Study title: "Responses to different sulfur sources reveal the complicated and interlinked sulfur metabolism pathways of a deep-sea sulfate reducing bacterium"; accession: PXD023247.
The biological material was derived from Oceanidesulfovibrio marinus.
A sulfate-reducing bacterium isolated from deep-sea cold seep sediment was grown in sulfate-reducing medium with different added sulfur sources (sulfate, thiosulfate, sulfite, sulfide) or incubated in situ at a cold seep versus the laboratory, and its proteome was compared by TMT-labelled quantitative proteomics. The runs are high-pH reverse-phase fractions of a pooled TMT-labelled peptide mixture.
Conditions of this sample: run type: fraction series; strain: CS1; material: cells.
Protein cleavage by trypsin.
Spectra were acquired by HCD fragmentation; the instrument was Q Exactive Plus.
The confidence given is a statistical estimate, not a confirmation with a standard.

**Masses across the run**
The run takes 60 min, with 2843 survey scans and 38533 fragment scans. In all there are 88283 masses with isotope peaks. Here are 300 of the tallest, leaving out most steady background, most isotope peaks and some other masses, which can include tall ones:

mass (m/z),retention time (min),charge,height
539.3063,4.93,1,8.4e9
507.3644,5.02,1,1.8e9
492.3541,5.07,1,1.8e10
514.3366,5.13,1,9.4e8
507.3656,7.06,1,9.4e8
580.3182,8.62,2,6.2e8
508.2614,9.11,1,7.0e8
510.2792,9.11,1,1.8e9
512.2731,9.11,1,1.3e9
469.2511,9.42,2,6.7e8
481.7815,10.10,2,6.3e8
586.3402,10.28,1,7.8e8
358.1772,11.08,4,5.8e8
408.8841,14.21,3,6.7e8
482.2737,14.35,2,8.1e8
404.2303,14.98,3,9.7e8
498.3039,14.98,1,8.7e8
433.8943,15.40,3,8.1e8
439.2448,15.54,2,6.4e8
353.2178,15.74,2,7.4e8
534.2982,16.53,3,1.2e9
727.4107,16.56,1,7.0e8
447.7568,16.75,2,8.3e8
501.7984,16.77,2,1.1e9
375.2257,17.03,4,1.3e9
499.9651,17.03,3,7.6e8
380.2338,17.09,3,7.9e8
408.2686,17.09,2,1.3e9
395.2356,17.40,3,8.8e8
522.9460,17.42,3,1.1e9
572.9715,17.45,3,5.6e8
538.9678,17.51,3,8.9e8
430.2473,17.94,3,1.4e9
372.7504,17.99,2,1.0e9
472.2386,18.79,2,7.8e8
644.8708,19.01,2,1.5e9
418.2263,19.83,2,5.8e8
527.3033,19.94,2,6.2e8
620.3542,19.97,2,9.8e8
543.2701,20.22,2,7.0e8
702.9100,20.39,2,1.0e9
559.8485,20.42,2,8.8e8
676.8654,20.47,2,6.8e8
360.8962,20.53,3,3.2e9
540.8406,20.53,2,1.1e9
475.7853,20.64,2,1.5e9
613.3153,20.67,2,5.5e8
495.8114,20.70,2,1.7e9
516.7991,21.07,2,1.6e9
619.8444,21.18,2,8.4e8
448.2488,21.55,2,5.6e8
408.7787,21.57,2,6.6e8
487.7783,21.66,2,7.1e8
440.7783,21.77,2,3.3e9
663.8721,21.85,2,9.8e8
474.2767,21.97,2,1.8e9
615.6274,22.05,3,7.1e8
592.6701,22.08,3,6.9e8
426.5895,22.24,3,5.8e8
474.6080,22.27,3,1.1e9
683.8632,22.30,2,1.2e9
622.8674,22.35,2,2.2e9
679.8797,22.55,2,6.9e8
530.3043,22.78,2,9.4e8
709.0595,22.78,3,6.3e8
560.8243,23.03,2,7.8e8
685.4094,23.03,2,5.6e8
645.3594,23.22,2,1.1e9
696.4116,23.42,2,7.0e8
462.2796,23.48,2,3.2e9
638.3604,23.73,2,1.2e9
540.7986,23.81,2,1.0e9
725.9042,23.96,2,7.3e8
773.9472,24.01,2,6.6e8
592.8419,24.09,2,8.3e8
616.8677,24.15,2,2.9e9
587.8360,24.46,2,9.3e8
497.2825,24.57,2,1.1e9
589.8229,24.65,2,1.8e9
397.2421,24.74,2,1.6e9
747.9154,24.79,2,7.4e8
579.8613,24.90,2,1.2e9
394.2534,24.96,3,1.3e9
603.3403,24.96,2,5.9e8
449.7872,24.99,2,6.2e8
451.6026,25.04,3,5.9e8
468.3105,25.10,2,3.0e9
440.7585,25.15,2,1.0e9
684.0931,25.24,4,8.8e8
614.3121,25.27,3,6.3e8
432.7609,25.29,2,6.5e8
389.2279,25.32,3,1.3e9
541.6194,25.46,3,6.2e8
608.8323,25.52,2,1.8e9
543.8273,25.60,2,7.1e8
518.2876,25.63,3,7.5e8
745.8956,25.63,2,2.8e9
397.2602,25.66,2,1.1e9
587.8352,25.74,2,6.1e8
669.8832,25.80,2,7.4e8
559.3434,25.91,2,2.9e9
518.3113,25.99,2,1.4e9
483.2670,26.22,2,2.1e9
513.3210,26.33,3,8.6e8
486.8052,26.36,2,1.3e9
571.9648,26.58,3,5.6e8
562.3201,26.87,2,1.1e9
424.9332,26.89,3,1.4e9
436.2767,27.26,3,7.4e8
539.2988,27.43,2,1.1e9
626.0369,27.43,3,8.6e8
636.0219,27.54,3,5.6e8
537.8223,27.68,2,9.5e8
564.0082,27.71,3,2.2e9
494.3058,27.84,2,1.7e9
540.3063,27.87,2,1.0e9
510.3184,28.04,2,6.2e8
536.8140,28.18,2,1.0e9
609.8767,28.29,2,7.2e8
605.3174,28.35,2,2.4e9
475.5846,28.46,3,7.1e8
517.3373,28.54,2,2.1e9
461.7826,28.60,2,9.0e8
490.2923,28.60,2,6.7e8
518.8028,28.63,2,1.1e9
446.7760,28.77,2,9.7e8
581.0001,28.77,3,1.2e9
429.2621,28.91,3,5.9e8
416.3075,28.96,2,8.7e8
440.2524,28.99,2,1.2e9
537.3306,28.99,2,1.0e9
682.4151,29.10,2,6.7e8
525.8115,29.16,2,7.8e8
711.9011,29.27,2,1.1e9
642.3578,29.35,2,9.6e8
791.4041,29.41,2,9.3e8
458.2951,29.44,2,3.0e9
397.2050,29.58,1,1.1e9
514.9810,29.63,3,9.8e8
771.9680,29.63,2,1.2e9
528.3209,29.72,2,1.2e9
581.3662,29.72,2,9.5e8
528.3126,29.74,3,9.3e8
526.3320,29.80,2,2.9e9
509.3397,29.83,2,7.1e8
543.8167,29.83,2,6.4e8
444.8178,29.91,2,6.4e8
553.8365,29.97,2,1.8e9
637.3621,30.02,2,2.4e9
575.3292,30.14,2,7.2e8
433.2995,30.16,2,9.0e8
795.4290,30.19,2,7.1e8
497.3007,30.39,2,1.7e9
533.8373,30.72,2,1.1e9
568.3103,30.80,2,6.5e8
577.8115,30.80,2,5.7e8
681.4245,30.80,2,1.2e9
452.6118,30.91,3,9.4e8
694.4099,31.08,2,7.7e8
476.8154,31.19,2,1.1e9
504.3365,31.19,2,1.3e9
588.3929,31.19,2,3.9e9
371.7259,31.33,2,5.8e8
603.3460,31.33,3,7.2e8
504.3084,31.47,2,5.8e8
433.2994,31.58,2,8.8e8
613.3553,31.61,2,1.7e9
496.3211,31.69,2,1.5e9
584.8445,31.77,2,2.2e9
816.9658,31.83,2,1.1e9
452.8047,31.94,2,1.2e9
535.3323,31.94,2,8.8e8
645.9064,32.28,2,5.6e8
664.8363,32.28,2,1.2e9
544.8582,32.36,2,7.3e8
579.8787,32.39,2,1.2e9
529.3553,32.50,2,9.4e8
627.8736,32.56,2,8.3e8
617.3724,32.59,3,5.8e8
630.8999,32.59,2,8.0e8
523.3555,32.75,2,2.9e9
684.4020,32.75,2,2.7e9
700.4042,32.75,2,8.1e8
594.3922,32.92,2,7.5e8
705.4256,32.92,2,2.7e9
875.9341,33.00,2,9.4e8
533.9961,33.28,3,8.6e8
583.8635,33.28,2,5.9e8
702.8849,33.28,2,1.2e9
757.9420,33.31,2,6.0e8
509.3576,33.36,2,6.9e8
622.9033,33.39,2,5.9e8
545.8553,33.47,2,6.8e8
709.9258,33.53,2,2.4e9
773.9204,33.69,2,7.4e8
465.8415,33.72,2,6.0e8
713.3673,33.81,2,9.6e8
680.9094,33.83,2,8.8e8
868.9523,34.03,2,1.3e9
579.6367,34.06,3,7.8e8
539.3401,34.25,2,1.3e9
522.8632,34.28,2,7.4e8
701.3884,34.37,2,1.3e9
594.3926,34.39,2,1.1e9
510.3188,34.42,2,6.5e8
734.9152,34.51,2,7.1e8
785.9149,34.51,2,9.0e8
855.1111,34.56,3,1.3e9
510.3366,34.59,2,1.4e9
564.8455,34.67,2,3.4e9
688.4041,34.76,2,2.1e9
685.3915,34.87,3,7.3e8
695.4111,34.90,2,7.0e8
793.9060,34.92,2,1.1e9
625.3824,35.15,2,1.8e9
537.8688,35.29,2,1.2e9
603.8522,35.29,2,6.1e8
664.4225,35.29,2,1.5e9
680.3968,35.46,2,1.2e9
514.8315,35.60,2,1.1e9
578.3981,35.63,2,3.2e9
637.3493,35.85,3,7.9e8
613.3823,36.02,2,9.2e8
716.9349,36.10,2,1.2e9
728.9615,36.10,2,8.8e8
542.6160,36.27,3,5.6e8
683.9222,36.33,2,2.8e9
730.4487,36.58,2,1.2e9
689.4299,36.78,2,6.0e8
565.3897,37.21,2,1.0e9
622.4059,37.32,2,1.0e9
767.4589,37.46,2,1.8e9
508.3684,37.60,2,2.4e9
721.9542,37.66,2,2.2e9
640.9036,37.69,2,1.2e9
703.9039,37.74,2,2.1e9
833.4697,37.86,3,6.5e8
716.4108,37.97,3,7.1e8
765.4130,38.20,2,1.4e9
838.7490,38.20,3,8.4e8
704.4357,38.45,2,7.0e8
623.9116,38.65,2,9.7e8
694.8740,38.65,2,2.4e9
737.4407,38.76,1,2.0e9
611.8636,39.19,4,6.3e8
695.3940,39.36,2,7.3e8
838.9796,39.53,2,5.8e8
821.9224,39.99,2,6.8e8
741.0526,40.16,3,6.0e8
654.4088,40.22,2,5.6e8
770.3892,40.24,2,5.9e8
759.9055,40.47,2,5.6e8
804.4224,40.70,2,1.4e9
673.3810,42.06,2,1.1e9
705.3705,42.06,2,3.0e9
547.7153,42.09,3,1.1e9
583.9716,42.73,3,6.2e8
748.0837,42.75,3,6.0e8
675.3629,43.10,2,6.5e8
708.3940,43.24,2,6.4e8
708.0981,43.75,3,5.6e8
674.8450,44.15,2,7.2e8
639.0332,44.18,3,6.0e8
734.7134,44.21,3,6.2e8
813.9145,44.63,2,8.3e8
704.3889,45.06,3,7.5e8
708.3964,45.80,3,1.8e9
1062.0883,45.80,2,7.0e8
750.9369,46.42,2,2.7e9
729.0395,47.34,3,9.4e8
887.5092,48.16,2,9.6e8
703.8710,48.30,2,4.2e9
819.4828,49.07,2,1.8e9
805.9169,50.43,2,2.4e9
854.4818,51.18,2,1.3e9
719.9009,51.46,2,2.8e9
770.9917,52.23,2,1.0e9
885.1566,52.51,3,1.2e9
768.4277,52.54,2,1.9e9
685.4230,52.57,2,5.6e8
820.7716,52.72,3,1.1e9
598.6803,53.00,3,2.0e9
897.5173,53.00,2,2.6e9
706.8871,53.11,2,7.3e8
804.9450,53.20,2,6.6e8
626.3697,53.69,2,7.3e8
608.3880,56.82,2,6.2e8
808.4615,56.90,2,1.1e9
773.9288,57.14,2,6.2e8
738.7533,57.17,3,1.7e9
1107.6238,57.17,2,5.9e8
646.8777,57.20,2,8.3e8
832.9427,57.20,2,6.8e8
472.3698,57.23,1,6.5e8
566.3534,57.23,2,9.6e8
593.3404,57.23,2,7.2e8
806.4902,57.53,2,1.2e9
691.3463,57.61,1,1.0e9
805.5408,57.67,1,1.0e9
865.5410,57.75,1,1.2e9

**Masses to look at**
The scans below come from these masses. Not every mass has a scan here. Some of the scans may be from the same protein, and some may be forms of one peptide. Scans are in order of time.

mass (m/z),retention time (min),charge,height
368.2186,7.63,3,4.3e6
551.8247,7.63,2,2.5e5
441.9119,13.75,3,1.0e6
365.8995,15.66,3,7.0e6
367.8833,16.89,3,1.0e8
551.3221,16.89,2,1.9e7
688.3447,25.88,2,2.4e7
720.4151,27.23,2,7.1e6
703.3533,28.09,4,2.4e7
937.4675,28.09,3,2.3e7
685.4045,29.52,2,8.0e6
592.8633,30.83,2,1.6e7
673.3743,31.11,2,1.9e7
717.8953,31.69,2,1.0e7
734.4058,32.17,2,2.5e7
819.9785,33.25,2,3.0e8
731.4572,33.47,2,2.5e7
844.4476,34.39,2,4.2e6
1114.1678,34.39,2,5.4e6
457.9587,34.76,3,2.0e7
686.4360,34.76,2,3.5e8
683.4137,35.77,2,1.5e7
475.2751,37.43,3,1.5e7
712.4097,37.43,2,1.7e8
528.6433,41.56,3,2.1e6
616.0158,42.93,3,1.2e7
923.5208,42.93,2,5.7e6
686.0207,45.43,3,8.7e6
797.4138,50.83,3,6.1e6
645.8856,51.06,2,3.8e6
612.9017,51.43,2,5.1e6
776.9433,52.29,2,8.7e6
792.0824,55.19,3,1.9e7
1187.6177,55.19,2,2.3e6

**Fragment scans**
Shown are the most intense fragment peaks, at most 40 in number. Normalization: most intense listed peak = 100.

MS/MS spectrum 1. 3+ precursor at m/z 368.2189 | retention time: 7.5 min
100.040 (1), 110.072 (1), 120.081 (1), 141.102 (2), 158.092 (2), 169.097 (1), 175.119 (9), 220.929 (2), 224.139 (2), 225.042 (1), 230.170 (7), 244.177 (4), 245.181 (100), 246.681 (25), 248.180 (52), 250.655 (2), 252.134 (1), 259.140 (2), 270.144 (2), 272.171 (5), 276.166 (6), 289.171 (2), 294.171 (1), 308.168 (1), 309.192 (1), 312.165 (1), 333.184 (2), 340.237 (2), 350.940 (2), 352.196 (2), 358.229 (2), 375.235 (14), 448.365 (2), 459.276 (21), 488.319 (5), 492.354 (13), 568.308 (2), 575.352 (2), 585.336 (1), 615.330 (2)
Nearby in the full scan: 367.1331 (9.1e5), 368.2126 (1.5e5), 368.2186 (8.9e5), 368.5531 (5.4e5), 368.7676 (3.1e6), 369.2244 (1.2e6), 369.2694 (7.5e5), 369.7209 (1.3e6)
Fragment ions:
158.092: y1-NH3
175.119: y1
230.170: tag ion
358.229: b1
375.235: y3
488.319: y4
615.330: b3
ID: (+229.16)-QQEISIR
Conf.: highly likely, 90%

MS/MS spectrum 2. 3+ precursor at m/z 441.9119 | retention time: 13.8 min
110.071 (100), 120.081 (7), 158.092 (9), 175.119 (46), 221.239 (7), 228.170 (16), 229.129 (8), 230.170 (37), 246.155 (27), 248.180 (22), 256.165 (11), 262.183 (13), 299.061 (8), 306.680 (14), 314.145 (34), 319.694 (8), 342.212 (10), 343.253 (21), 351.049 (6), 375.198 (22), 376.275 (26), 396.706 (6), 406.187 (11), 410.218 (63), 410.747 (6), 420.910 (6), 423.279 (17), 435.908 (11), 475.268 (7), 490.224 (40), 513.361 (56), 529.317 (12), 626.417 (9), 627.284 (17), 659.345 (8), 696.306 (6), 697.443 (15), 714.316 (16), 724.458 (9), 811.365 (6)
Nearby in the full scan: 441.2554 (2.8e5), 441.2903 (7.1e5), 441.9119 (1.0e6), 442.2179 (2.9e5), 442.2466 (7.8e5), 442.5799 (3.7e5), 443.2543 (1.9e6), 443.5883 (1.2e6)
Fragment ions:
110.071: imm. H
158.092: y1-NH3
175.119: y1
229.129: y2-NH3
230.170: tag ion
246.155: y2
314.145: y5(2+)
343.253: b1
375.198: y3
406.187: y7(2+)
435.908: prec-H2O(3+)
475.268: b7(2+)
490.224: y4
513.361: b3
627.284: y5
696.306: y6-H2O
697.443: b5
714.316: y6
811.365: y7
ID: (+229.16)-IVAPSHDEAR
Conf.: almost certain, 99%

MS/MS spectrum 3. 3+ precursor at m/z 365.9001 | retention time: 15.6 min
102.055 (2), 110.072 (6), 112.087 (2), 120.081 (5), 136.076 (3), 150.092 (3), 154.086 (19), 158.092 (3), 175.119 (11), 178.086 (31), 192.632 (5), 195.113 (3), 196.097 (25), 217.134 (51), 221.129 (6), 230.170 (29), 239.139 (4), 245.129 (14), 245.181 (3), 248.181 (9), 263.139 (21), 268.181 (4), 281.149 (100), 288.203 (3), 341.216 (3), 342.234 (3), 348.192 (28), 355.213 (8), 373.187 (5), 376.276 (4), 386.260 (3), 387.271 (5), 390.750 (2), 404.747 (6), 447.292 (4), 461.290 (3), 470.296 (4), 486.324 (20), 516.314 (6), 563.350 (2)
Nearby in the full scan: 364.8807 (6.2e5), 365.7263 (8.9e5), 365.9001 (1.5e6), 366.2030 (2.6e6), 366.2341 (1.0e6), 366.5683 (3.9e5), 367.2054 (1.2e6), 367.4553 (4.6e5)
Fragment ions:
110.072: imm. H
112.087: imm. R-NH3
158.092: y1-NH3
175.119: y1
230.170: tag ion
239.139: b3-H2O(2+)
288.203: y2
355.213: b5(2+)
387.271: y3
404.747: b6(2+)
461.290: b7(2+)
ID: (+229.16)-HGALTVLR
Conf.: less likely, 35%
Other possibilities: something else (more likely than not, 65%)

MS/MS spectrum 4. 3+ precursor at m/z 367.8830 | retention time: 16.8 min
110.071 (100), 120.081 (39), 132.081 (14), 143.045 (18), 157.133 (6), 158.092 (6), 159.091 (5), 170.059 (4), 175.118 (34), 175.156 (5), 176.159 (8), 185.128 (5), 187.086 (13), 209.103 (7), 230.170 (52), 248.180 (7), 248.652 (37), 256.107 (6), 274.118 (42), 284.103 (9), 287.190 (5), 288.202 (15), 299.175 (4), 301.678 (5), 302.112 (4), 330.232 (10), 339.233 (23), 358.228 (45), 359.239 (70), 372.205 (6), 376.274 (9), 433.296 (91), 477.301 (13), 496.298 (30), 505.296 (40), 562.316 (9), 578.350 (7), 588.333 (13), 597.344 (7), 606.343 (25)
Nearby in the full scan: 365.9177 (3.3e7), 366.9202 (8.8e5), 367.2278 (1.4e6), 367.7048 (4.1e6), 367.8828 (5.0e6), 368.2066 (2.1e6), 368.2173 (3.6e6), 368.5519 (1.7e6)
Fragment ions:
110.071: imm. H
120.081: imm. F
157.133: int(AI-CO)
158.092: y1-NH3
175.118: y1
185.128: int(AI)
209.103: int(HA)
230.170: tag ion
248.652: y4(2+)
287.190: b1
288.202: y2
299.175: y5(2+)
330.232: a2
358.228: b2
359.239: y3
372.205: b5(2+)
477.301: a3
496.298: y4
505.296: b3
578.350: a4
588.333: b4-H2O
597.344: y5
606.343: b4
ID: (+229.16)-GAFTHAIR
Conf.: almost certain, 99%

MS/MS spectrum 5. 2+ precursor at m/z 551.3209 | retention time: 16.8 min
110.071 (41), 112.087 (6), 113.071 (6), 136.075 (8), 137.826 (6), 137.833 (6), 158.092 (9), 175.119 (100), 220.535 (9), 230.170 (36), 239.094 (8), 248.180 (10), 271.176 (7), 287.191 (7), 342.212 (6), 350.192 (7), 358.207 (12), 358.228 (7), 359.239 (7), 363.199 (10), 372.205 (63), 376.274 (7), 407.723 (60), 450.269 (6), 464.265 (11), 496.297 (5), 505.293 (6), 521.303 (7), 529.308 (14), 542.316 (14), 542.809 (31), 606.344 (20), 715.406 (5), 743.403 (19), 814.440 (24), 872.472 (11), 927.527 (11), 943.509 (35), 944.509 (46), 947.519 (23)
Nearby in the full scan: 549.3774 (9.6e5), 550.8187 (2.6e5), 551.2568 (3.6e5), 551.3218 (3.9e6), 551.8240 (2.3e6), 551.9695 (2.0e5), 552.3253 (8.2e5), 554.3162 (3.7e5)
Same neutral mass as scan 4, at another charge and at about the same time. Shared peaks include that scan's b1, b2, b3, b4, b5(2+), y1, y3 and y4.
Fragment ions:
110.071: imm. H
112.087: imm. R-NH3
158.092: y1-NH3
175.119: y1
230.170: tag ion
271.176: y2-NH3
287.191: b1
342.212: y3-NH3
358.228: b2
359.239: y3
363.199: b5-H2O(2+)
372.205: b5(2+)
407.723: b6(2+)
464.265: b7(2+)
496.297: y4
505.293: b3
542.316: prec-H2O(2+)
542.809: prec-NH3(2+)
606.344: b4
715.406: a5
743.403: b5
814.440: b6
927.527: b7
ID: (+229.16)-GAFTHAIR
Conf.: almost certain, 99%

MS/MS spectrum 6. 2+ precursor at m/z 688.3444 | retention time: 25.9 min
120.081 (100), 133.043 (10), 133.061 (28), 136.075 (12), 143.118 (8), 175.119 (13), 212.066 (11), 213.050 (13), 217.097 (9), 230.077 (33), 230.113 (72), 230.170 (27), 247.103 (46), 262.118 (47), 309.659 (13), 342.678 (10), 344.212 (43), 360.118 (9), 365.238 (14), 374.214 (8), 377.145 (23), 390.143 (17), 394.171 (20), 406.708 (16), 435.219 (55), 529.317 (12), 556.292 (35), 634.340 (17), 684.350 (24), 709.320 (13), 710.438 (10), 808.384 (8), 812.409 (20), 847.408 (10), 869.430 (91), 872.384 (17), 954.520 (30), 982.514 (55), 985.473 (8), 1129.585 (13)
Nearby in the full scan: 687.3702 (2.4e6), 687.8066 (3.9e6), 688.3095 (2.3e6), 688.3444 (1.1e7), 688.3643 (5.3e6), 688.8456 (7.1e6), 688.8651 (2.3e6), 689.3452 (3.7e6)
Fragment ions:
120.081: imm. F
133.061: y1
230.077: y2-NH3
230.170: tag ion
247.103: y2
262.118: int(FN)
344.212: b1
377.145: y3-NH3
394.171: y3
556.292: b3
684.350: b4
812.409: b5
869.430: b6
954.520: a7
982.514: b7
1129.585: b8
ID: (+229.16)-NPDQQGIFNN
Conf.: almost certain, 99%

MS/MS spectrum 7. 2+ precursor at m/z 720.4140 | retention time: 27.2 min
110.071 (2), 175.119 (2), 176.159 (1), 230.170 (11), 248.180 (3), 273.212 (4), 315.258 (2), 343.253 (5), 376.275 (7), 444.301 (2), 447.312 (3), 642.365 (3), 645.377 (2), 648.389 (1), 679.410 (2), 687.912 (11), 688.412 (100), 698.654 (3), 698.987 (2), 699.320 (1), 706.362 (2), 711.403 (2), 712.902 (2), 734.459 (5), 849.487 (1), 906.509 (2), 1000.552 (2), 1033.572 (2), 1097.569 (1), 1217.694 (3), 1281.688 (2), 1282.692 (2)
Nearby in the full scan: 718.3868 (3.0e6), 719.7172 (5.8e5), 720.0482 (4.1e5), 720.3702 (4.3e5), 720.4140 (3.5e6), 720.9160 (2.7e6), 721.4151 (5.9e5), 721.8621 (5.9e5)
Fragment ions:
230.170: tag ion
315.258: a1
343.253: b1
376.275: y1
444.301: b2
447.312: y2
642.365: b4-CH4SO
688.412: prec-CH4SO(2+)
706.362: b4
711.403: prec-H2O(2+)
734.459: y5
849.487: y6
1000.552: b8-CH4SO
1033.572: y8-CH4SO
1097.569: y8
ID: (+229.16)-LTM(+15.99)DSSLAK(+229.16)
Conf.: almost certain, 99%

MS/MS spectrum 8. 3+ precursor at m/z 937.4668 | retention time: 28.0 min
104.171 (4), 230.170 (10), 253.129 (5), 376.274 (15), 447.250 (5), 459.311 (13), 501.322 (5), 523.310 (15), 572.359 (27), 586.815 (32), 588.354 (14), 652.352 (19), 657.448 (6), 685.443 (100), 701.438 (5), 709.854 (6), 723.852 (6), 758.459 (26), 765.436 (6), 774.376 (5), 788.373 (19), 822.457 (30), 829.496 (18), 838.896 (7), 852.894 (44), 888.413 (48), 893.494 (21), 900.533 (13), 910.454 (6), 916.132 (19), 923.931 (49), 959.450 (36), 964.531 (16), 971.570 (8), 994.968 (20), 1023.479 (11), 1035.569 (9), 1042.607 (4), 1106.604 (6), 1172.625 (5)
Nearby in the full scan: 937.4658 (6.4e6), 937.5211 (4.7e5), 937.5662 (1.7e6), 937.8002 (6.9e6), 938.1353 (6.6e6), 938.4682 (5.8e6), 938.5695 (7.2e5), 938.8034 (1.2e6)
Fragment ions:
230.170: tag ion
376.274: y1
447.250: y6(2+)
459.311: y2-CH4SO
523.310: y2
586.815: b8(2+)
588.354: y3-CH4SO
652.352: y3
701.438: y4-CH4SO
723.852: b10(2+)
758.459: y5-CH4SO
765.436: y4
788.373: b11(2+)
822.457: y5
829.496: y6-CH4SO
852.894: b12(2+)
888.413: b13(2+)
893.494: y6
900.533: y7-CH4SO
916.132: prec-CH4SO(3+)
923.931: b14(2+)
959.450: b15(2+)
964.531: y7
971.570: y8-CH4SO
994.968: b16(2+)
1023.479: b17(2+)
1035.569: y8
1042.607: y9-CH4SO
1106.604: y9
1172.625: b8
ID: (+229.16)-VRPNPTYDNC(+57.02)EEAAAAGLEM(+15.99)K(+229.16)
Conf.: almost certain, 99%

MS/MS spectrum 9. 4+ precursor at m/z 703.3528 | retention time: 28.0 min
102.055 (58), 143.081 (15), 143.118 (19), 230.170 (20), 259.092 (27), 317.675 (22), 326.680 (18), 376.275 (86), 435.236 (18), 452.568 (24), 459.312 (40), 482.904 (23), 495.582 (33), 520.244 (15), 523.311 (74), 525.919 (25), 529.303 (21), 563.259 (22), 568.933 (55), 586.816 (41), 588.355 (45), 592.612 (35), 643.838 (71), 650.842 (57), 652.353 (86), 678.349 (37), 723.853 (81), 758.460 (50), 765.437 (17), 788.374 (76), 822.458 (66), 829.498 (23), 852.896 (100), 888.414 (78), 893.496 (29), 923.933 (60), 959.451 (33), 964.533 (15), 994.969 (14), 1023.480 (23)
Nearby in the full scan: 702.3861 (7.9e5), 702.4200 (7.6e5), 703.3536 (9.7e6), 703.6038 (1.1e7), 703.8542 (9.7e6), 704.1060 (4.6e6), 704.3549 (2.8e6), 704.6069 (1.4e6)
Same neutral mass as scan 8, at another charge and at about the same time. The peaks in common include that scan's b17(2+), y1, y2, y3, y4, y5, y6 and y7.
Fragment ions:
102.055: imm. E
143.081: int(AA)
230.170: tag ion
259.092: int(EE)
317.675: y3-H2O(2+)
326.680: y3(2+)
376.275: y1
459.312: y2-CH4SO
523.311: y2
529.303: b7(2+)
586.816: b8(2+)
588.355: y3-CH4SO
643.838: b9(2+)
652.353: y3
723.853: b10(2+)
758.460: y5-CH4SO
765.437: y4
788.374: b11(2+)
822.458: y5
829.498: y6-CH4SO
852.896: b12(2+)
888.414: b13(2+)
893.496: y6
923.933: b14(2+)
959.451: b15(2+)
964.533: y7
994.969: b16(2+)
1023.480: b17(2+)
ID: (+229.16)-VRPNPTYDNC(+57.02)EEAAAAGLEM(+15.99)K(+229.16)
Conf.: almost certain, 99%

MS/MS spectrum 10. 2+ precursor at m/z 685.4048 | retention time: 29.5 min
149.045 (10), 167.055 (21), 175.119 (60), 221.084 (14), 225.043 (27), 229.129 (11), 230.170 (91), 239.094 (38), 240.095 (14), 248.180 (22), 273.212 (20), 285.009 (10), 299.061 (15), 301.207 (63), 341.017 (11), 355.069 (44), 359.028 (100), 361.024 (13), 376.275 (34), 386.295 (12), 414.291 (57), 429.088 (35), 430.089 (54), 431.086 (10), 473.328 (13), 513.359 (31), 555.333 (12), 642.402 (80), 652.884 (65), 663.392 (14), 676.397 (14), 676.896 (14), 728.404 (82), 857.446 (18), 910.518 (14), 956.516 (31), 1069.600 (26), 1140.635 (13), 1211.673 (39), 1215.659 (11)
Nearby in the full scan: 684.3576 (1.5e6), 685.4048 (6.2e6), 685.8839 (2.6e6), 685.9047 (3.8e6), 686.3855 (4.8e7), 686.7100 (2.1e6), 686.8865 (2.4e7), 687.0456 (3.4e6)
Fragment ions:
175.119: y1
229.129: y2-NH3
230.170: tag ion
273.212: a1
301.207: b1
386.295: a2
414.291: b2
513.359: b3
642.402: b4
676.397: prec-H2O(2+)
676.896: prec-NH3(2+)
728.404: y7
857.446: y8
910.518: b7
956.516: y9
1069.600: y10
ID: (+229.16)-AIVEPGNLTAR
Conf.: almost certain, 99%

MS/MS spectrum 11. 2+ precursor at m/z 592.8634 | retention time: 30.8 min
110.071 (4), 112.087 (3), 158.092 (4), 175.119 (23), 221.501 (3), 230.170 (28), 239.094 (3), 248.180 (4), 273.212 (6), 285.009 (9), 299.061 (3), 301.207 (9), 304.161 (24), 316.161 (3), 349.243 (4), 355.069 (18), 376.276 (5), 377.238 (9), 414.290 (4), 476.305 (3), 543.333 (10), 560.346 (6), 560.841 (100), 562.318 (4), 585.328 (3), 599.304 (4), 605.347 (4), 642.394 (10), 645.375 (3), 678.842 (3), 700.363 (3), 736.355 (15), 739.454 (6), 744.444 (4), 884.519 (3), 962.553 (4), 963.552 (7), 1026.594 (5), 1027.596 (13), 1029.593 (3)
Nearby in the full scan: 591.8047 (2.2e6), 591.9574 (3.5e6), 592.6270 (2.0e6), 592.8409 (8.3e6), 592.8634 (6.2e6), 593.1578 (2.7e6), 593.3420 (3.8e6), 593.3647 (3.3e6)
Fragment ions:
112.087: imm. R-NH3
158.092: y1-NH3
175.119: y1
230.170: tag ion
273.212: a1
301.207: b1
316.161: y3-NH3
414.290: b2
543.333: b3
642.394: y6
739.454: b5
884.519: y8
ID: (+229.16)-ALEPVISAR
Conf.: almost certain, 99%

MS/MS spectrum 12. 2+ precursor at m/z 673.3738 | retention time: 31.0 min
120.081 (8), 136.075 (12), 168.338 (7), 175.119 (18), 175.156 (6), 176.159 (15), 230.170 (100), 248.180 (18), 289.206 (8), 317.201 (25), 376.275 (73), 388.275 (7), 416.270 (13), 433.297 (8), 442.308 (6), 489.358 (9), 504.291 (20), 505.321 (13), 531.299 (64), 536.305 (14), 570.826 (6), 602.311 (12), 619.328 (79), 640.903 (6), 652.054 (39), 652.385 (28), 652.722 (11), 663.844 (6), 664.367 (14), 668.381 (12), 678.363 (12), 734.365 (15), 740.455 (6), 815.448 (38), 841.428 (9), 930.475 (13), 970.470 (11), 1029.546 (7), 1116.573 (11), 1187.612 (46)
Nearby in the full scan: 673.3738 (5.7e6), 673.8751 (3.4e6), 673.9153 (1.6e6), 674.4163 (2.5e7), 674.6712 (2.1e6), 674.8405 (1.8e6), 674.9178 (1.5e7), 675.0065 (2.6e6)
Fragment ions:
120.081: imm. F
136.075: imm. Y
230.170: tag ion
289.206: a1
317.201: b1
376.275: y1
388.275: a2
416.270: b2
505.321: y2
531.299: b3
664.367: prec-H2O(2+)
668.381: y3
678.363: b4
815.448: y4
841.428: b5
930.475: y5
970.470: b6
1029.546: y6
ID: (+229.16)-SVDFYEK(+229.16)
Conf.: almost certain, 99%

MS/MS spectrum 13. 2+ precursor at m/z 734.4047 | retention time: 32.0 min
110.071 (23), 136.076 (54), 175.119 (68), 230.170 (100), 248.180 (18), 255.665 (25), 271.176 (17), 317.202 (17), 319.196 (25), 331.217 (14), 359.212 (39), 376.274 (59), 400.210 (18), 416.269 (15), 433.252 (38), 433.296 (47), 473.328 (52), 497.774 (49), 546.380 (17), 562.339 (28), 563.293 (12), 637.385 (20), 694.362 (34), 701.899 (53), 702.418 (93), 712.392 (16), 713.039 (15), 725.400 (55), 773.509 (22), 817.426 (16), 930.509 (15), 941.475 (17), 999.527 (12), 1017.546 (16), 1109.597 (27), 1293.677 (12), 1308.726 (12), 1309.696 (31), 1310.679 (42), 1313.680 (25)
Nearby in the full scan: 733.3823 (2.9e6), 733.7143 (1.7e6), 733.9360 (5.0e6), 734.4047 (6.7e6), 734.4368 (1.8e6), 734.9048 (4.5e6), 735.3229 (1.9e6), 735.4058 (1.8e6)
Fragment ions:
136.076: imm. Y
175.119: y1
230.170: tag ion
271.176: y2-NH3
331.217: a1
359.212: b1
725.400: prec-H2O(2+)
817.426: b6
930.509: b7
999.527: b8-H2O
1017.546: b8
1109.597: y10
1293.677: b10
ID: (+229.16)-ESAQTALSYIR
Conf.: almost certain, 99%

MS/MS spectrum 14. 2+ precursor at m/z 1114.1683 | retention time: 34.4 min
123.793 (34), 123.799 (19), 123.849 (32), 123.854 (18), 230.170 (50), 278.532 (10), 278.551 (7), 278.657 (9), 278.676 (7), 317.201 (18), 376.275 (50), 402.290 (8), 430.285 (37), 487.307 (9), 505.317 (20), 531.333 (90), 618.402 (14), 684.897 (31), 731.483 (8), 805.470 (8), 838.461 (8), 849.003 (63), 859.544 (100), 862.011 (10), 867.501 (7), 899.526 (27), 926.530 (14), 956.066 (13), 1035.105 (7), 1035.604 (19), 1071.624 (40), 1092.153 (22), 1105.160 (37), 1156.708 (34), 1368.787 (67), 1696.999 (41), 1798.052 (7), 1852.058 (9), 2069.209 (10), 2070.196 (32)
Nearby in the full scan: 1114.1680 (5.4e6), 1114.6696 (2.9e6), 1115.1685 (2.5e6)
Fragment ions:
230.170: tag ion
317.201: b1
376.275: y1
402.290: a2
430.285: b2
487.307: y2-H2O
505.317: y2
531.333: b3
618.402: y3
684.897: b10(2+)
731.483: y4
805.470: b13(2+)
849.003: y13(2+)
859.544: y6
862.011: b14(2+)
899.526: y14(2+)
926.530: b15(2+)
956.066: y15(2+)
1071.624: y8
1105.160: prec-H2O(2+)
1156.708: b8
1368.787: b10
1696.999: y13
1798.052: y14
1852.058: b15
ID: (+229.16)-SITPGGGK(+229.16)PDGALLEK(+229.16)
Conf.: almost certain, 99%

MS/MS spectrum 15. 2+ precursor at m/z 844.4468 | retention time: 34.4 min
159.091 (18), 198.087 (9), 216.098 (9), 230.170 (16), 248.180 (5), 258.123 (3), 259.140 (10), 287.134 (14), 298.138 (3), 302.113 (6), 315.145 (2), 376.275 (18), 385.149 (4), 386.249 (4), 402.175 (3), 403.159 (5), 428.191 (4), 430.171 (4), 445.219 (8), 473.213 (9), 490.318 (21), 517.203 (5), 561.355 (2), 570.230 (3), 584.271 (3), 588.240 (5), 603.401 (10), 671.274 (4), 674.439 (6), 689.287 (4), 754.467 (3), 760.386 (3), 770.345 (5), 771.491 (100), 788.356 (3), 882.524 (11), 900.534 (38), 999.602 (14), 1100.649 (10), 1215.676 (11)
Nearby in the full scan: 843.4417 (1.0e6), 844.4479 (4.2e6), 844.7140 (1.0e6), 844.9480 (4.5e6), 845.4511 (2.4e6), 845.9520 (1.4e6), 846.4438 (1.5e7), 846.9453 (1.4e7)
Fragment ions:
159.091: imm. W
198.087: b3-H2O
216.098: b3
230.170: tag ion
258.123: int(AW)
259.140: a4
287.134: b4
298.138: int(EPA)
302.113: int(WD)
315.145: int(GAW)
376.275: y1
385.149: int(WDT-H2O)
402.175: int(SGAW)
403.159: int(WDT)
430.171: int(GAWD)
445.219: a5
473.213: b5
490.318: y2
570.230: b6-H2O
588.240: b6
603.401: y3
671.274: b7-H2O
674.439: y4
689.287: b7
754.467: y5-NH3
770.345: b8-H2O
771.491: y5
788.356: b8
882.524: y6-H2O
900.534: y6
999.602: y7
1100.649: y8
1215.676: y9
ID: ASGAWDTVEPALNK(+229.16)
Conf.: almost certain, 99%

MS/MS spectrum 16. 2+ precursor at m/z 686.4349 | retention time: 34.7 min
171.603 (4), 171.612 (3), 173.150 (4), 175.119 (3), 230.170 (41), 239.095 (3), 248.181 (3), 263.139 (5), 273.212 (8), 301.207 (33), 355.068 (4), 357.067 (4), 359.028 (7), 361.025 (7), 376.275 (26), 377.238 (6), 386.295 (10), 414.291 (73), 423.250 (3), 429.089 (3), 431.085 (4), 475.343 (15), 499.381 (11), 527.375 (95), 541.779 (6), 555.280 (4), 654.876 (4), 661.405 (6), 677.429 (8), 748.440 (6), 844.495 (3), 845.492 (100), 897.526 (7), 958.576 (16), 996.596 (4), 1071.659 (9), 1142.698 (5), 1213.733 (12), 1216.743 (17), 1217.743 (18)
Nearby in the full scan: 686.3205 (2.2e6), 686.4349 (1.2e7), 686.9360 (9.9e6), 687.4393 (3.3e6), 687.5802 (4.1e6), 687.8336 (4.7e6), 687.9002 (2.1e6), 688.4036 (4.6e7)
Fragment ions:
230.170: tag ion
273.212: a1
301.207: b1
376.275: y1
386.295: a2
414.291: b2
423.250: y6(2+)
475.343: y2
499.381: a3
527.375: b3
661.405: y4
677.429: prec-H2O(2+)
748.440: y5
845.492: y6
897.526: b7
958.576: y7
996.596: b8
1071.659: y8
ID: (+229.16)-ALLPSGEVK(+229.16)
Conf.: almost certain, 99%

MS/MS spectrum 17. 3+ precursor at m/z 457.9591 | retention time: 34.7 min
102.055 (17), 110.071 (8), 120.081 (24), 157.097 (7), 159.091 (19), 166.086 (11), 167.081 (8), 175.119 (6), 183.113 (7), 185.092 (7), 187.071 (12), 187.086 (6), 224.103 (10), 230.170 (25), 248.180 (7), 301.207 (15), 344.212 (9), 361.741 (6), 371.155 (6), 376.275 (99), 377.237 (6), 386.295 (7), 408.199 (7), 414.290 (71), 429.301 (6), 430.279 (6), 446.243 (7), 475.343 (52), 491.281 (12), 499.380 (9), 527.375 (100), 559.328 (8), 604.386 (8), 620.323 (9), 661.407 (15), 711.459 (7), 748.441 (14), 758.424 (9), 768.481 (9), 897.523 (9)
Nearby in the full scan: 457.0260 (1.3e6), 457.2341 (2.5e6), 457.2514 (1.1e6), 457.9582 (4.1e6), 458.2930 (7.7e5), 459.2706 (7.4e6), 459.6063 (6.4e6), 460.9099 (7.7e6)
The same neutral mass as scan 16, in a different charge state and at about the same time. The peaks in common include that scan's b1, b2, b3, b7, y1, y2, y4 and y5.
Fragment ions:
102.055: imm. E
157.097: int(PS-CO)
167.081: int(PS-H2O)
185.092: int(PS)
187.071: int(GE)
230.170: tag ion
301.207: b1
371.155: int(PSGE)
376.275: y1
386.295: a2
414.290: b2
475.343: y2
499.380: a3
527.375: b3
604.386: y3
661.407: y4
711.459: b5
748.441: y5
768.481: b6
897.523: b7
ID: (+229.16)-ALLPSGEVK(+229.16)
Conf.: almost certain, 99%

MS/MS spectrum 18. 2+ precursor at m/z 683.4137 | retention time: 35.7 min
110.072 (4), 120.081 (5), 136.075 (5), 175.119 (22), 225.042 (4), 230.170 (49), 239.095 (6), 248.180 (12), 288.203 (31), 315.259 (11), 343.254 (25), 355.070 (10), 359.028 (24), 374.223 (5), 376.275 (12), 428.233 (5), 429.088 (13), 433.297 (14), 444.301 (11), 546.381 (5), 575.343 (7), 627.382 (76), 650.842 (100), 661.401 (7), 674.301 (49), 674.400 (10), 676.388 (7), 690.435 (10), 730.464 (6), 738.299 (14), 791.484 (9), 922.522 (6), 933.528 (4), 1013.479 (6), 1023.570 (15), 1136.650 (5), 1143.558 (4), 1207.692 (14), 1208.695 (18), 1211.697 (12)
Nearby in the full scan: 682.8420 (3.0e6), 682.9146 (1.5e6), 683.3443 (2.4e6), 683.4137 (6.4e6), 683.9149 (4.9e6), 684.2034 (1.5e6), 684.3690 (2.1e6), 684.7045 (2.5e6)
Fragment ions:
230.170: tag ion
315.259: a1
343.254: b1
376.275: y1
433.297: y2
444.301: b2
546.381: y3
575.343: b3
674.400: prec-H2O(2+)
676.388: b4
690.435: y5
791.484: y6
922.522: y7
933.528: b7
1023.570: y8
ID: (+229.16)-LTMTGSLGK(+229.16)
Conf.: almost certain, 99%

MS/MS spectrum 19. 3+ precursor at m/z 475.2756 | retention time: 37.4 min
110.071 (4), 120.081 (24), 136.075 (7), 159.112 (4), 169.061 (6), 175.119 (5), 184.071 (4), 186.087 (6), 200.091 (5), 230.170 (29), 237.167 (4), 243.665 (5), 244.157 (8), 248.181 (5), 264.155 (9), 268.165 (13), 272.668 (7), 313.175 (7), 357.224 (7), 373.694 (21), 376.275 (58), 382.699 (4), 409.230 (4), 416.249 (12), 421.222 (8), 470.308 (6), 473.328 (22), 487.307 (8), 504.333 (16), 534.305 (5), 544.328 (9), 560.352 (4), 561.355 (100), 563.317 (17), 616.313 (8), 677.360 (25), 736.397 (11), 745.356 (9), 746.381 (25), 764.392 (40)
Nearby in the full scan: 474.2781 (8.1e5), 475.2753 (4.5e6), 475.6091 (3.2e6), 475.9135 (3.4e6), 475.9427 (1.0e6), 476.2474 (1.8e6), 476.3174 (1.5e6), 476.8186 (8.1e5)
Fragment ions:
120.081: imm. F
186.087: int(GQ)
230.170: tag ion
244.157: y2-NH3(2+)
272.668: y3-NH3(2+)
376.275: y1
416.249: b1
487.307: y2-NH3
504.333: y2
544.328: y3-NH3
561.355: y3
563.317: b2
677.360: b3
736.397: a4
746.381: b4-H2O
764.392: b4
ID: (+229.16)-WFNSVGQK(+229.16)
Conf.: almost certain, 99%
Probably co-isolated: (+229.16)-VDGDEFLVM(+15.99)R [z=3] - y1 175.119, y3 421.222, y4 534.305, b4 616.313, b5 745.356

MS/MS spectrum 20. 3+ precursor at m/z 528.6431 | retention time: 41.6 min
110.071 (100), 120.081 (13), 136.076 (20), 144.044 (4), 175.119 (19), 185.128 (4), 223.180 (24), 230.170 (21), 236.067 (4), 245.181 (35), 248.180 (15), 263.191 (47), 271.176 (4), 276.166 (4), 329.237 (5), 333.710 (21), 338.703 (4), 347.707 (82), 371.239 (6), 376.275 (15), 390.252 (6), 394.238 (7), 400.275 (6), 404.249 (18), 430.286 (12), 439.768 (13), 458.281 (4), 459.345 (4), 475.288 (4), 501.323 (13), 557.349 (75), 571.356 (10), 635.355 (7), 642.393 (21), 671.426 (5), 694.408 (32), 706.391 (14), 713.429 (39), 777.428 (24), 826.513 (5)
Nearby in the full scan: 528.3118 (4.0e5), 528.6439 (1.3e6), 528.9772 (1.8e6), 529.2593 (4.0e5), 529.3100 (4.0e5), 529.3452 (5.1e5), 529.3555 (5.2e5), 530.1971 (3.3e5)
Fragment ions:
110.071: imm. H
175.119: y1
185.128: int(LA)
230.170: tag ion
329.237: b1
338.703: b4-H2O(2+)
347.707: b4(2+)
404.249: b5(2+)
439.768: b6(2+)
475.288: b7(2+)
557.349: b3
571.356: y5-CH4SO
635.355: y5
642.393: y6-CH4SO
694.408: b4
706.391: y6
713.429: y7-CH4SO
777.428: y7
826.513: y8-CH4SO
ID: (+229.16)-VLDHLAATIM(+15.99)VR
Conf.: almost certain, 99%

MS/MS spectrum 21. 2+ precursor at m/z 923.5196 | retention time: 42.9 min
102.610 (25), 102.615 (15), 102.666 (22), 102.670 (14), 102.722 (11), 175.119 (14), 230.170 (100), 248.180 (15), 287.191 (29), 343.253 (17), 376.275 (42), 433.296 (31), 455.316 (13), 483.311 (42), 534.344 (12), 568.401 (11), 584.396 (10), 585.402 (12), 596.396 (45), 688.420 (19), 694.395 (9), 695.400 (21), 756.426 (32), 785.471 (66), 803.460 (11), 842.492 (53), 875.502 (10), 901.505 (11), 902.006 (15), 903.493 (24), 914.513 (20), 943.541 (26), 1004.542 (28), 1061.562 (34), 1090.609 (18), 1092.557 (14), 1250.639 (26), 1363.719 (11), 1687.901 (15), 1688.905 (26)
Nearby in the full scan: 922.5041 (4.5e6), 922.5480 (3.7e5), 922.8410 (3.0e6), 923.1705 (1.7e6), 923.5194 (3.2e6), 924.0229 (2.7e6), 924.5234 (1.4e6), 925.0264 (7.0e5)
Fragment ions:
230.170: tag ion
287.191: b1
376.275: y1
433.296: y2
455.316: a3
483.311: b3
534.344: y3
568.401: a4
596.396: b4
688.420: y5
756.426: b5
785.471: y6
842.492: y7
875.502: a6
903.493: b6
914.513: prec-H2O(2+)
943.541: y8
1004.542: b7
1061.562: b8
1090.609: y9
1250.639: y10
1363.719: y11
ID: (+229.16)-GPVLC(+57.02)FTGPPGTGK(+229.16)
Conf.: almost certain, 99%

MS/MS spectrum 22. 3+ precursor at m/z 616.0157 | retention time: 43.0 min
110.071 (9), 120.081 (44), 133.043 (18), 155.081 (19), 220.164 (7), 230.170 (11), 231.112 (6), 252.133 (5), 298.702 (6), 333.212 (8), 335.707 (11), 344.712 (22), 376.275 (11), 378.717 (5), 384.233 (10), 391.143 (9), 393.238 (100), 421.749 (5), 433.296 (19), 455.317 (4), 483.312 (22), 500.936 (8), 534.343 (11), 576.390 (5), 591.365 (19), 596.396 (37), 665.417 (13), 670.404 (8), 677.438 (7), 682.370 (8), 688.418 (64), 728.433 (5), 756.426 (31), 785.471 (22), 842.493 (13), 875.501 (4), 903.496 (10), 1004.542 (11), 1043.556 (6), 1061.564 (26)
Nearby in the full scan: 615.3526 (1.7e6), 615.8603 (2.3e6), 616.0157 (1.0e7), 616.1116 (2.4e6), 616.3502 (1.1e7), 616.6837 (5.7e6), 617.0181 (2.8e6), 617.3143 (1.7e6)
Same neutral mass as scan 21, in a different charge state and at about the same time. The peaks in common include scan 21's b7, b8, y1, y2, y3, y5, y6 and y7.
Fragment ions:
120.081: imm. F
133.043: imm. C(cam)
155.081: int(GP)
230.170: tag ion
252.133: int(GPP)
335.707: y5-H2O(2+)
344.712: y5(2+)
376.275: y1
384.233: y6-H2O(2+)
393.238: y6(2+)
421.749: y7(2+)
433.296: y2
455.317: a3
483.312: b3
534.343: y3
591.365: y4
596.396: b4
670.404: y5-H2O
682.370: y11(2+)
688.418: y5
728.433: a5
756.426: b5
785.471: y6
842.493: y7
875.501: a6
903.496: b6
1004.542: b7
1043.556: b8-H2O
1061.564: b8
ID: (+229.16)-GPVLC(+57.02)FTGPPGTGK(+229.16)
Conf.: almost certain, 99%

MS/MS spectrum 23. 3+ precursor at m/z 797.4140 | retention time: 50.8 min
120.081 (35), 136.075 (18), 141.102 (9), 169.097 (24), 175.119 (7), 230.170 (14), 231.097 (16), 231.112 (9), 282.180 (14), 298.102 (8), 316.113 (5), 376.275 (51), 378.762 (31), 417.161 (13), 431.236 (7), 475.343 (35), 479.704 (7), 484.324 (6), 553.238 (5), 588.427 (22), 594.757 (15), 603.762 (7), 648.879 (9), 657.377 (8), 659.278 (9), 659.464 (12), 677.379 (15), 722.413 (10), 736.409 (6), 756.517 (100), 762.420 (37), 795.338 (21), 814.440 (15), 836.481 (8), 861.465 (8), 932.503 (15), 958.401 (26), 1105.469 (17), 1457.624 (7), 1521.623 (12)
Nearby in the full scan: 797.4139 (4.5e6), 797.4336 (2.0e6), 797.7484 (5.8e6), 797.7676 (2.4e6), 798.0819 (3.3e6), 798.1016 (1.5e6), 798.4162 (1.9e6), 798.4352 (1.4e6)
Fragment ions:
120.081: imm. F
136.075: imm. Y
141.102: int(PA-CO)
169.097: int(PA)
230.170: tag ion
231.097: int(TE)
282.180: int(IPA)
298.102: int(EAD-H2O)
316.113: int(EAD)
376.275: y1
378.762: y5(2+)
417.161: int(TEAD)
475.343: y2
588.427: y3
659.464: y4
756.517: y5
795.338: b5
958.401: b6
1105.469: b7
1457.624: b11-CH4SO
1521.623: b11
ID: (+229.16)-TDM(+15.99)SDYFTEADIPALVK(+229.16)
Conf.: almost certain, 99%

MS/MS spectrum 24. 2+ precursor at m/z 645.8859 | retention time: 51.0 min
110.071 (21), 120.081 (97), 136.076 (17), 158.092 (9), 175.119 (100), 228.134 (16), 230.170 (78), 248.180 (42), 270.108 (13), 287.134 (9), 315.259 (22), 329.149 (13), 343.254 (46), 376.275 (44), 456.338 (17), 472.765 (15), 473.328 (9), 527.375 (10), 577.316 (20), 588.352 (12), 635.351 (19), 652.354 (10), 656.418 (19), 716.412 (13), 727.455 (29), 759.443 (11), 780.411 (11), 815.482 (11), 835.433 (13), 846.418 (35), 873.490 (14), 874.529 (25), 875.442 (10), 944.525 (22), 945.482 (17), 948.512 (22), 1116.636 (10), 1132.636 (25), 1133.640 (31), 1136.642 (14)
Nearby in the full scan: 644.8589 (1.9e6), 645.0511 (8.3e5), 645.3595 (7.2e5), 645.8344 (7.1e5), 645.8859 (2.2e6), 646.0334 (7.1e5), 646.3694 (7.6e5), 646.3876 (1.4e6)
Fragment ions:
120.081: imm. F
158.092: y1-NH3
175.119: y1
230.170: tag ion
287.134: y2-NH3
315.259: a1
343.254: b1
456.338: b2
527.375: b3
635.351: y5
656.418: b4
727.455: b5
835.433: y7
874.529: b6
948.512: y8
ID: (+229.16)-LLAEAFLER
Conf.: almost certain, 99%

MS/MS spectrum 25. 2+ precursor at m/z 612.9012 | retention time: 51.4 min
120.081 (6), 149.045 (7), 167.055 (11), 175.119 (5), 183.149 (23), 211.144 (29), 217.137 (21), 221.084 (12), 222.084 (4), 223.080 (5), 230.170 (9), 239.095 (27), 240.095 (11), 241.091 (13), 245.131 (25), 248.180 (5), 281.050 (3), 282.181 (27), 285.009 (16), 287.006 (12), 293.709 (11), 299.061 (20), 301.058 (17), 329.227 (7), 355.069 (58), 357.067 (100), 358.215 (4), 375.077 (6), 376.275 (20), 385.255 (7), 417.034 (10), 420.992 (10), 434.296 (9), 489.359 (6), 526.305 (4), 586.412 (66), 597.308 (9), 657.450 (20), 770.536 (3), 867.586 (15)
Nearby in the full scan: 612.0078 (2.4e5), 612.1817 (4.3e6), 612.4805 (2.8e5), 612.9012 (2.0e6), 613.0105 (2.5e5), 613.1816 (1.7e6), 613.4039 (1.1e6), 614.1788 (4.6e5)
Fragment ions:
217.137: a2
230.170: tag ion
245.131: b2
282.181: int(PLA)
329.227: y4(2+)
358.215: b3
376.275: y1
434.296: y6(2+)
489.359: y2
586.412: y3
657.450: y4
770.536: y5
867.586: y6
ID: MLLPLAPIK(+229.16)
Conf.: almost certain, 99%

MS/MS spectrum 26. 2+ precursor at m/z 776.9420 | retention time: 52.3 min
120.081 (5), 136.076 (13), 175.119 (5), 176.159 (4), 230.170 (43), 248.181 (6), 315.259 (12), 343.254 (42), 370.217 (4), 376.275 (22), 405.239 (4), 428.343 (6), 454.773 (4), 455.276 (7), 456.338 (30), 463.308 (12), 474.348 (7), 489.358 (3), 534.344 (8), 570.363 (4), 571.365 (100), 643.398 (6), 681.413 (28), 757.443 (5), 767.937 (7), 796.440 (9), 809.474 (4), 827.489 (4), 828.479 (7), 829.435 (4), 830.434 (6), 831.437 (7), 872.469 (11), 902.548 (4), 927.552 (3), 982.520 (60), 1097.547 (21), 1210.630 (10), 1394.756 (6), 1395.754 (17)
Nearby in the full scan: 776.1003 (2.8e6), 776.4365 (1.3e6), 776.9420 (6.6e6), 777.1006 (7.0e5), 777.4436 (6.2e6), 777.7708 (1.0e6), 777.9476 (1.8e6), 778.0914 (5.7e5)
Fragment ions:
120.081: imm. F
230.170: tag ion
315.259: a1
343.254: b1
376.275: y1
428.343: a2
456.338: b2
463.308: y2
534.344: y3
571.365: b3
681.413: y4
757.443: b4
767.937: prec-H2O(2+)
796.440: y5
872.469: b5
982.520: y6
1097.547: y7
1210.630: y8
ID: (+229.16)-LIN(+0.98)WDFASK(+229.16)
Conf.: almost certain, 99%

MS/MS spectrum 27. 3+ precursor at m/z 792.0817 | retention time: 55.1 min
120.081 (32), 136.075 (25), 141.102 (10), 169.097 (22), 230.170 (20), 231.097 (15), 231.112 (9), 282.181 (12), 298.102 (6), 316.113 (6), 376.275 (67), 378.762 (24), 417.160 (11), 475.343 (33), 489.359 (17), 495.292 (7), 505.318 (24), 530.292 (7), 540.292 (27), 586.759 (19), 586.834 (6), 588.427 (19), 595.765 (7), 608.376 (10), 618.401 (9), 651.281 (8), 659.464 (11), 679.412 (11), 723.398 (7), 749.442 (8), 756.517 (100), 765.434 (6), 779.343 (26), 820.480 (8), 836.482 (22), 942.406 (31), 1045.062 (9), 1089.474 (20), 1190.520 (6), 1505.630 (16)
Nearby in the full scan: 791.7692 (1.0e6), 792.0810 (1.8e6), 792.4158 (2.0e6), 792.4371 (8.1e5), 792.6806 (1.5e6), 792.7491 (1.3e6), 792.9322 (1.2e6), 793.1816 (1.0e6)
Relative to scan 23, the neutral mass is about 16.00 Da lighter. The peaks in common include that scan's y1, y2, y3, y4, y5 and y5(2+). Shifted by that mass: that scan's b5 to 779.343, b6 to 942.406, b7 to 1089.474, b11 to 1505.630.
Fragment ions:
120.081: imm. F
136.075: imm. Y
141.102: int(PA-CO)
169.097: int(PA)
230.170: tag ion
231.097: int(TE)
282.181: int(IPA)
298.102: int(EAD-H2O)
316.113: int(EAD)
376.275: y1
378.762: y5(2+)
417.160: int(TEAD)
475.343: y2
588.427: y3
659.464: y4
756.517: y5
779.343: b5
942.406: b6
1089.474: b7
1190.520: b8
1505.630: b11
ID: (+229.16)-TDMSDYFTEADIPALVK(+229.16)
Conf.: almost certain, 99%
Probably co-isolated: (+229.16)-HGIDALPGSLYEAAMELK(+229.16) [z=3] - y2 489.359, y3 618.401, b5 723.398, y4 749.442, y5 820.480, b6 836.482

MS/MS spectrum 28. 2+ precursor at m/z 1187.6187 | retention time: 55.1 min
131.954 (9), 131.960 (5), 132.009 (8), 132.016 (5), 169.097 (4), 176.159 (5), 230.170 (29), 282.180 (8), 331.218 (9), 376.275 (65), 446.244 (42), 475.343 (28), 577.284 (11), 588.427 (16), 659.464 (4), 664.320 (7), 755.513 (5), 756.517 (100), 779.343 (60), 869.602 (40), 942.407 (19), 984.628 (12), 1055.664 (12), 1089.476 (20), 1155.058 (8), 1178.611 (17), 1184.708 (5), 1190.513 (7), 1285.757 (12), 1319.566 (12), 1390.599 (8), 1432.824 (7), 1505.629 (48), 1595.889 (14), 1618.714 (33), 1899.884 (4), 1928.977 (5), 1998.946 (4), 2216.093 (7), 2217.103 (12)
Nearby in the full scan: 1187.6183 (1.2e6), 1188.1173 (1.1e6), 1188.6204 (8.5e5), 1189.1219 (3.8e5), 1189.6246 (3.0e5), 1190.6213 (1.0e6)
Same neutral mass as scan 27, in a different charge state and at about the same time. Shared peaks include that scan's b7, b8, b11, y1, y2, y3, y4 and y5.
Fragment ions:
169.097: int(PA)
230.170: tag ion
282.180: int(IPA)
331.218: b1
376.275: y1
446.244: b2
475.343: y2
577.284: b3
588.427: y3
659.464: y4
664.320: b4
756.517: y5
779.343: b5
869.602: y6
942.407: b6
984.628: y7
1055.664: y8
1089.476: b7
1178.611: prec-H2O(2+)
1184.708: y9
1190.513: b8
1285.757: y10
1319.566: b9
1390.599: b10
1432.824: y11
1505.629: b11
1595.889: y12
1618.714: b12
1899.884: b15
1928.977: y15
1998.946: b16
ID: (+229.16)-TDMSDYFTEADIPALVK(+229.16)
Conf.: almost certain, 99%

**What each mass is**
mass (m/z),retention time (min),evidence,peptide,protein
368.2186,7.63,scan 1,(+229.16)-QQEISIR,Type I restriction endonuclease subunit R (A0A6P1ZBI7)
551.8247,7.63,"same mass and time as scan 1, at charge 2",(+229.16)-QQEISIR,Type I restriction endonuclease subunit R (A0A6P1ZBI7)
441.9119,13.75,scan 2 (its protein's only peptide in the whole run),(+229.16)-IVAPSHDEAR,hrcA (rests on one peptide)
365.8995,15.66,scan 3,(+229.16)-HGALTVLR (only a guess),"Type I restriction endonuclease subunit R (A0A6P1ZBI7), if the peptide is right"
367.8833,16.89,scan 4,(+229.16)-GAFTHAIR,AAA family ATPase (A0A6P1ZH46)
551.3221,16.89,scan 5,(+229.16)-GAFTHAIR,AAA family ATPase (A0A6P1ZH46)
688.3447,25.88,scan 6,(+229.16)-NPDQQGIFNN,Superoxide dismutase (A0ABX6NL54)
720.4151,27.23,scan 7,(+229.16)-LTM(+15.99)DSSLAK(+229.16),Alcohol dehydrogenase (A0A6P1ZLB7)
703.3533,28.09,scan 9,(+229.16)-VRPNPTYDNC(+57.02)EEAAAAGLEM(+15.99)K(+229.16),Alcohol dehydrogenase (A0A6P1ZLB7)
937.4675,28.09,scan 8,(+229.16)-VRPNPTYDNC(+57.02)EEAAAAGLEM(+15.99)K(+229.16),Alcohol dehydrogenase (A0A6P1ZLB7)
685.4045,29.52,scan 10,(+229.16)-AIVEPGNLTAR,Alcohol dehydrogenase (A0A6P1ZLB7)
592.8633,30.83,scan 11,(+229.16)-ALEPVISAR,Superoxide dismutase (A0ABX6NL54)
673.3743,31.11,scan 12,(+229.16)-SVDFYEK(+229.16),Alcohol dehydrogenase (A0A6P1ZLB7)
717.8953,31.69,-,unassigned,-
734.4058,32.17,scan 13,(+229.16)-ESAQTALSYIR,endopeptidase La (A0ABX6NI45)
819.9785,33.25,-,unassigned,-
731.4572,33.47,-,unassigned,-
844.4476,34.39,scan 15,ASGAWDTVEPALNK(+229.16),Alcohol dehydrogenase (A0A6P1ZLB7)
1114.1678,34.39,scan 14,(+229.16)-SITPGGGK(+229.16)PDGALLEK(+229.16),Superoxide dismutase (A0ABX6NL54)
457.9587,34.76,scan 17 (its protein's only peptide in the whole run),(+229.16)-ALLPSGEVK(+229.16),rpmB (rests on one peptide)
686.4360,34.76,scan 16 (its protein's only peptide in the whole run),(+229.16)-ALLPSGEVK(+229.16),rpmB (rests on one peptide)
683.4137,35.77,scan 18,(+229.16)-LTMTGSLGK(+229.16),endopeptidase La (A0ABX6NI45)
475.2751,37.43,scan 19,(+229.16)-WFNSVGQK(+229.16),Alcohol dehydrogenase (A0A6P1ZLB7)
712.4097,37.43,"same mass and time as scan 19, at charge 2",(+229.16)-WFNSVGQK(+229.16),Alcohol dehydrogenase (A0A6P1ZLB7)
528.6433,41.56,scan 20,(+229.16)-VLDHLAATIM(+15.99)VR,endopeptidase La (A0ABX6NI45)
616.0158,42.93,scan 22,(+229.16)-GPVLC(+57.02)FTGPPGTGK(+229.16),endopeptidase La (A0ABX6NI45)
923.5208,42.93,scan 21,(+229.16)-GPVLC(+57.02)FTGPPGTGK(+229.16),endopeptidase La (A0ABX6NI45)
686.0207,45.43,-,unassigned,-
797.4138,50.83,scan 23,(+229.16)-TDM(+15.99)SDYFTEADIPALVK(+229.16),Alcohol dehydrogenase (A0A6P1ZLB7)
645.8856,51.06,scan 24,(+229.16)-LLAEAFLER,AAA family ATPase (A0A6P1ZH46)
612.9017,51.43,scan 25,MLLPLAPIK(+229.16),Alcohol dehydrogenase (A0A6P1ZLB7)
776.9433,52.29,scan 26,(+229.16)-LIN(+0.98)WDFASK(+229.16),Superoxide dismutase (A0ABX6NL54)
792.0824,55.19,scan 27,(+229.16)-TDMSDYFTEADIPALVK(+229.16),Alcohol dehydrogenase (A0A6P1ZLB7)
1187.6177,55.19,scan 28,(+229.16)-TDMSDYFTEADIPALVK(+229.16),Alcohol dehydrogenase (A0A6P1ZLB7)

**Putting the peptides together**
- Scans 4, 5 and 24: 2 peptides of AAA family ATPase (DQK91_09810, A0A6P1ZH46). These scans cover residues 83-90 and 188-196 of its 335 residues.
- Scans 6, 11, 14 and 26: 4 peptides of Superoxide dismutase (E8L03_16435, A0ABX6NL54). These scans cover residues 55-63, 104-113, 126-141 and 226-234 of its 239 residues.
- Scans 7, 8, 9, 10, 12, 15, 19, 23, 25, 27 and 28: 8 peptides of Alcohol dehydrogenase (DQK91_04400, A0A6P1ZLB7). These scans cover residues 59-72, 83-103, 133-139, 245-255 and 344-386 of its 400 residues.
- Scans 13, 18, 20, 21 and 22: 4 peptides of endopeptidase La (E8L03_15900, A0ABX6NI45). These scans cover residues 104-115, 243-256, 519-527 and 531-541 of its 672 residues.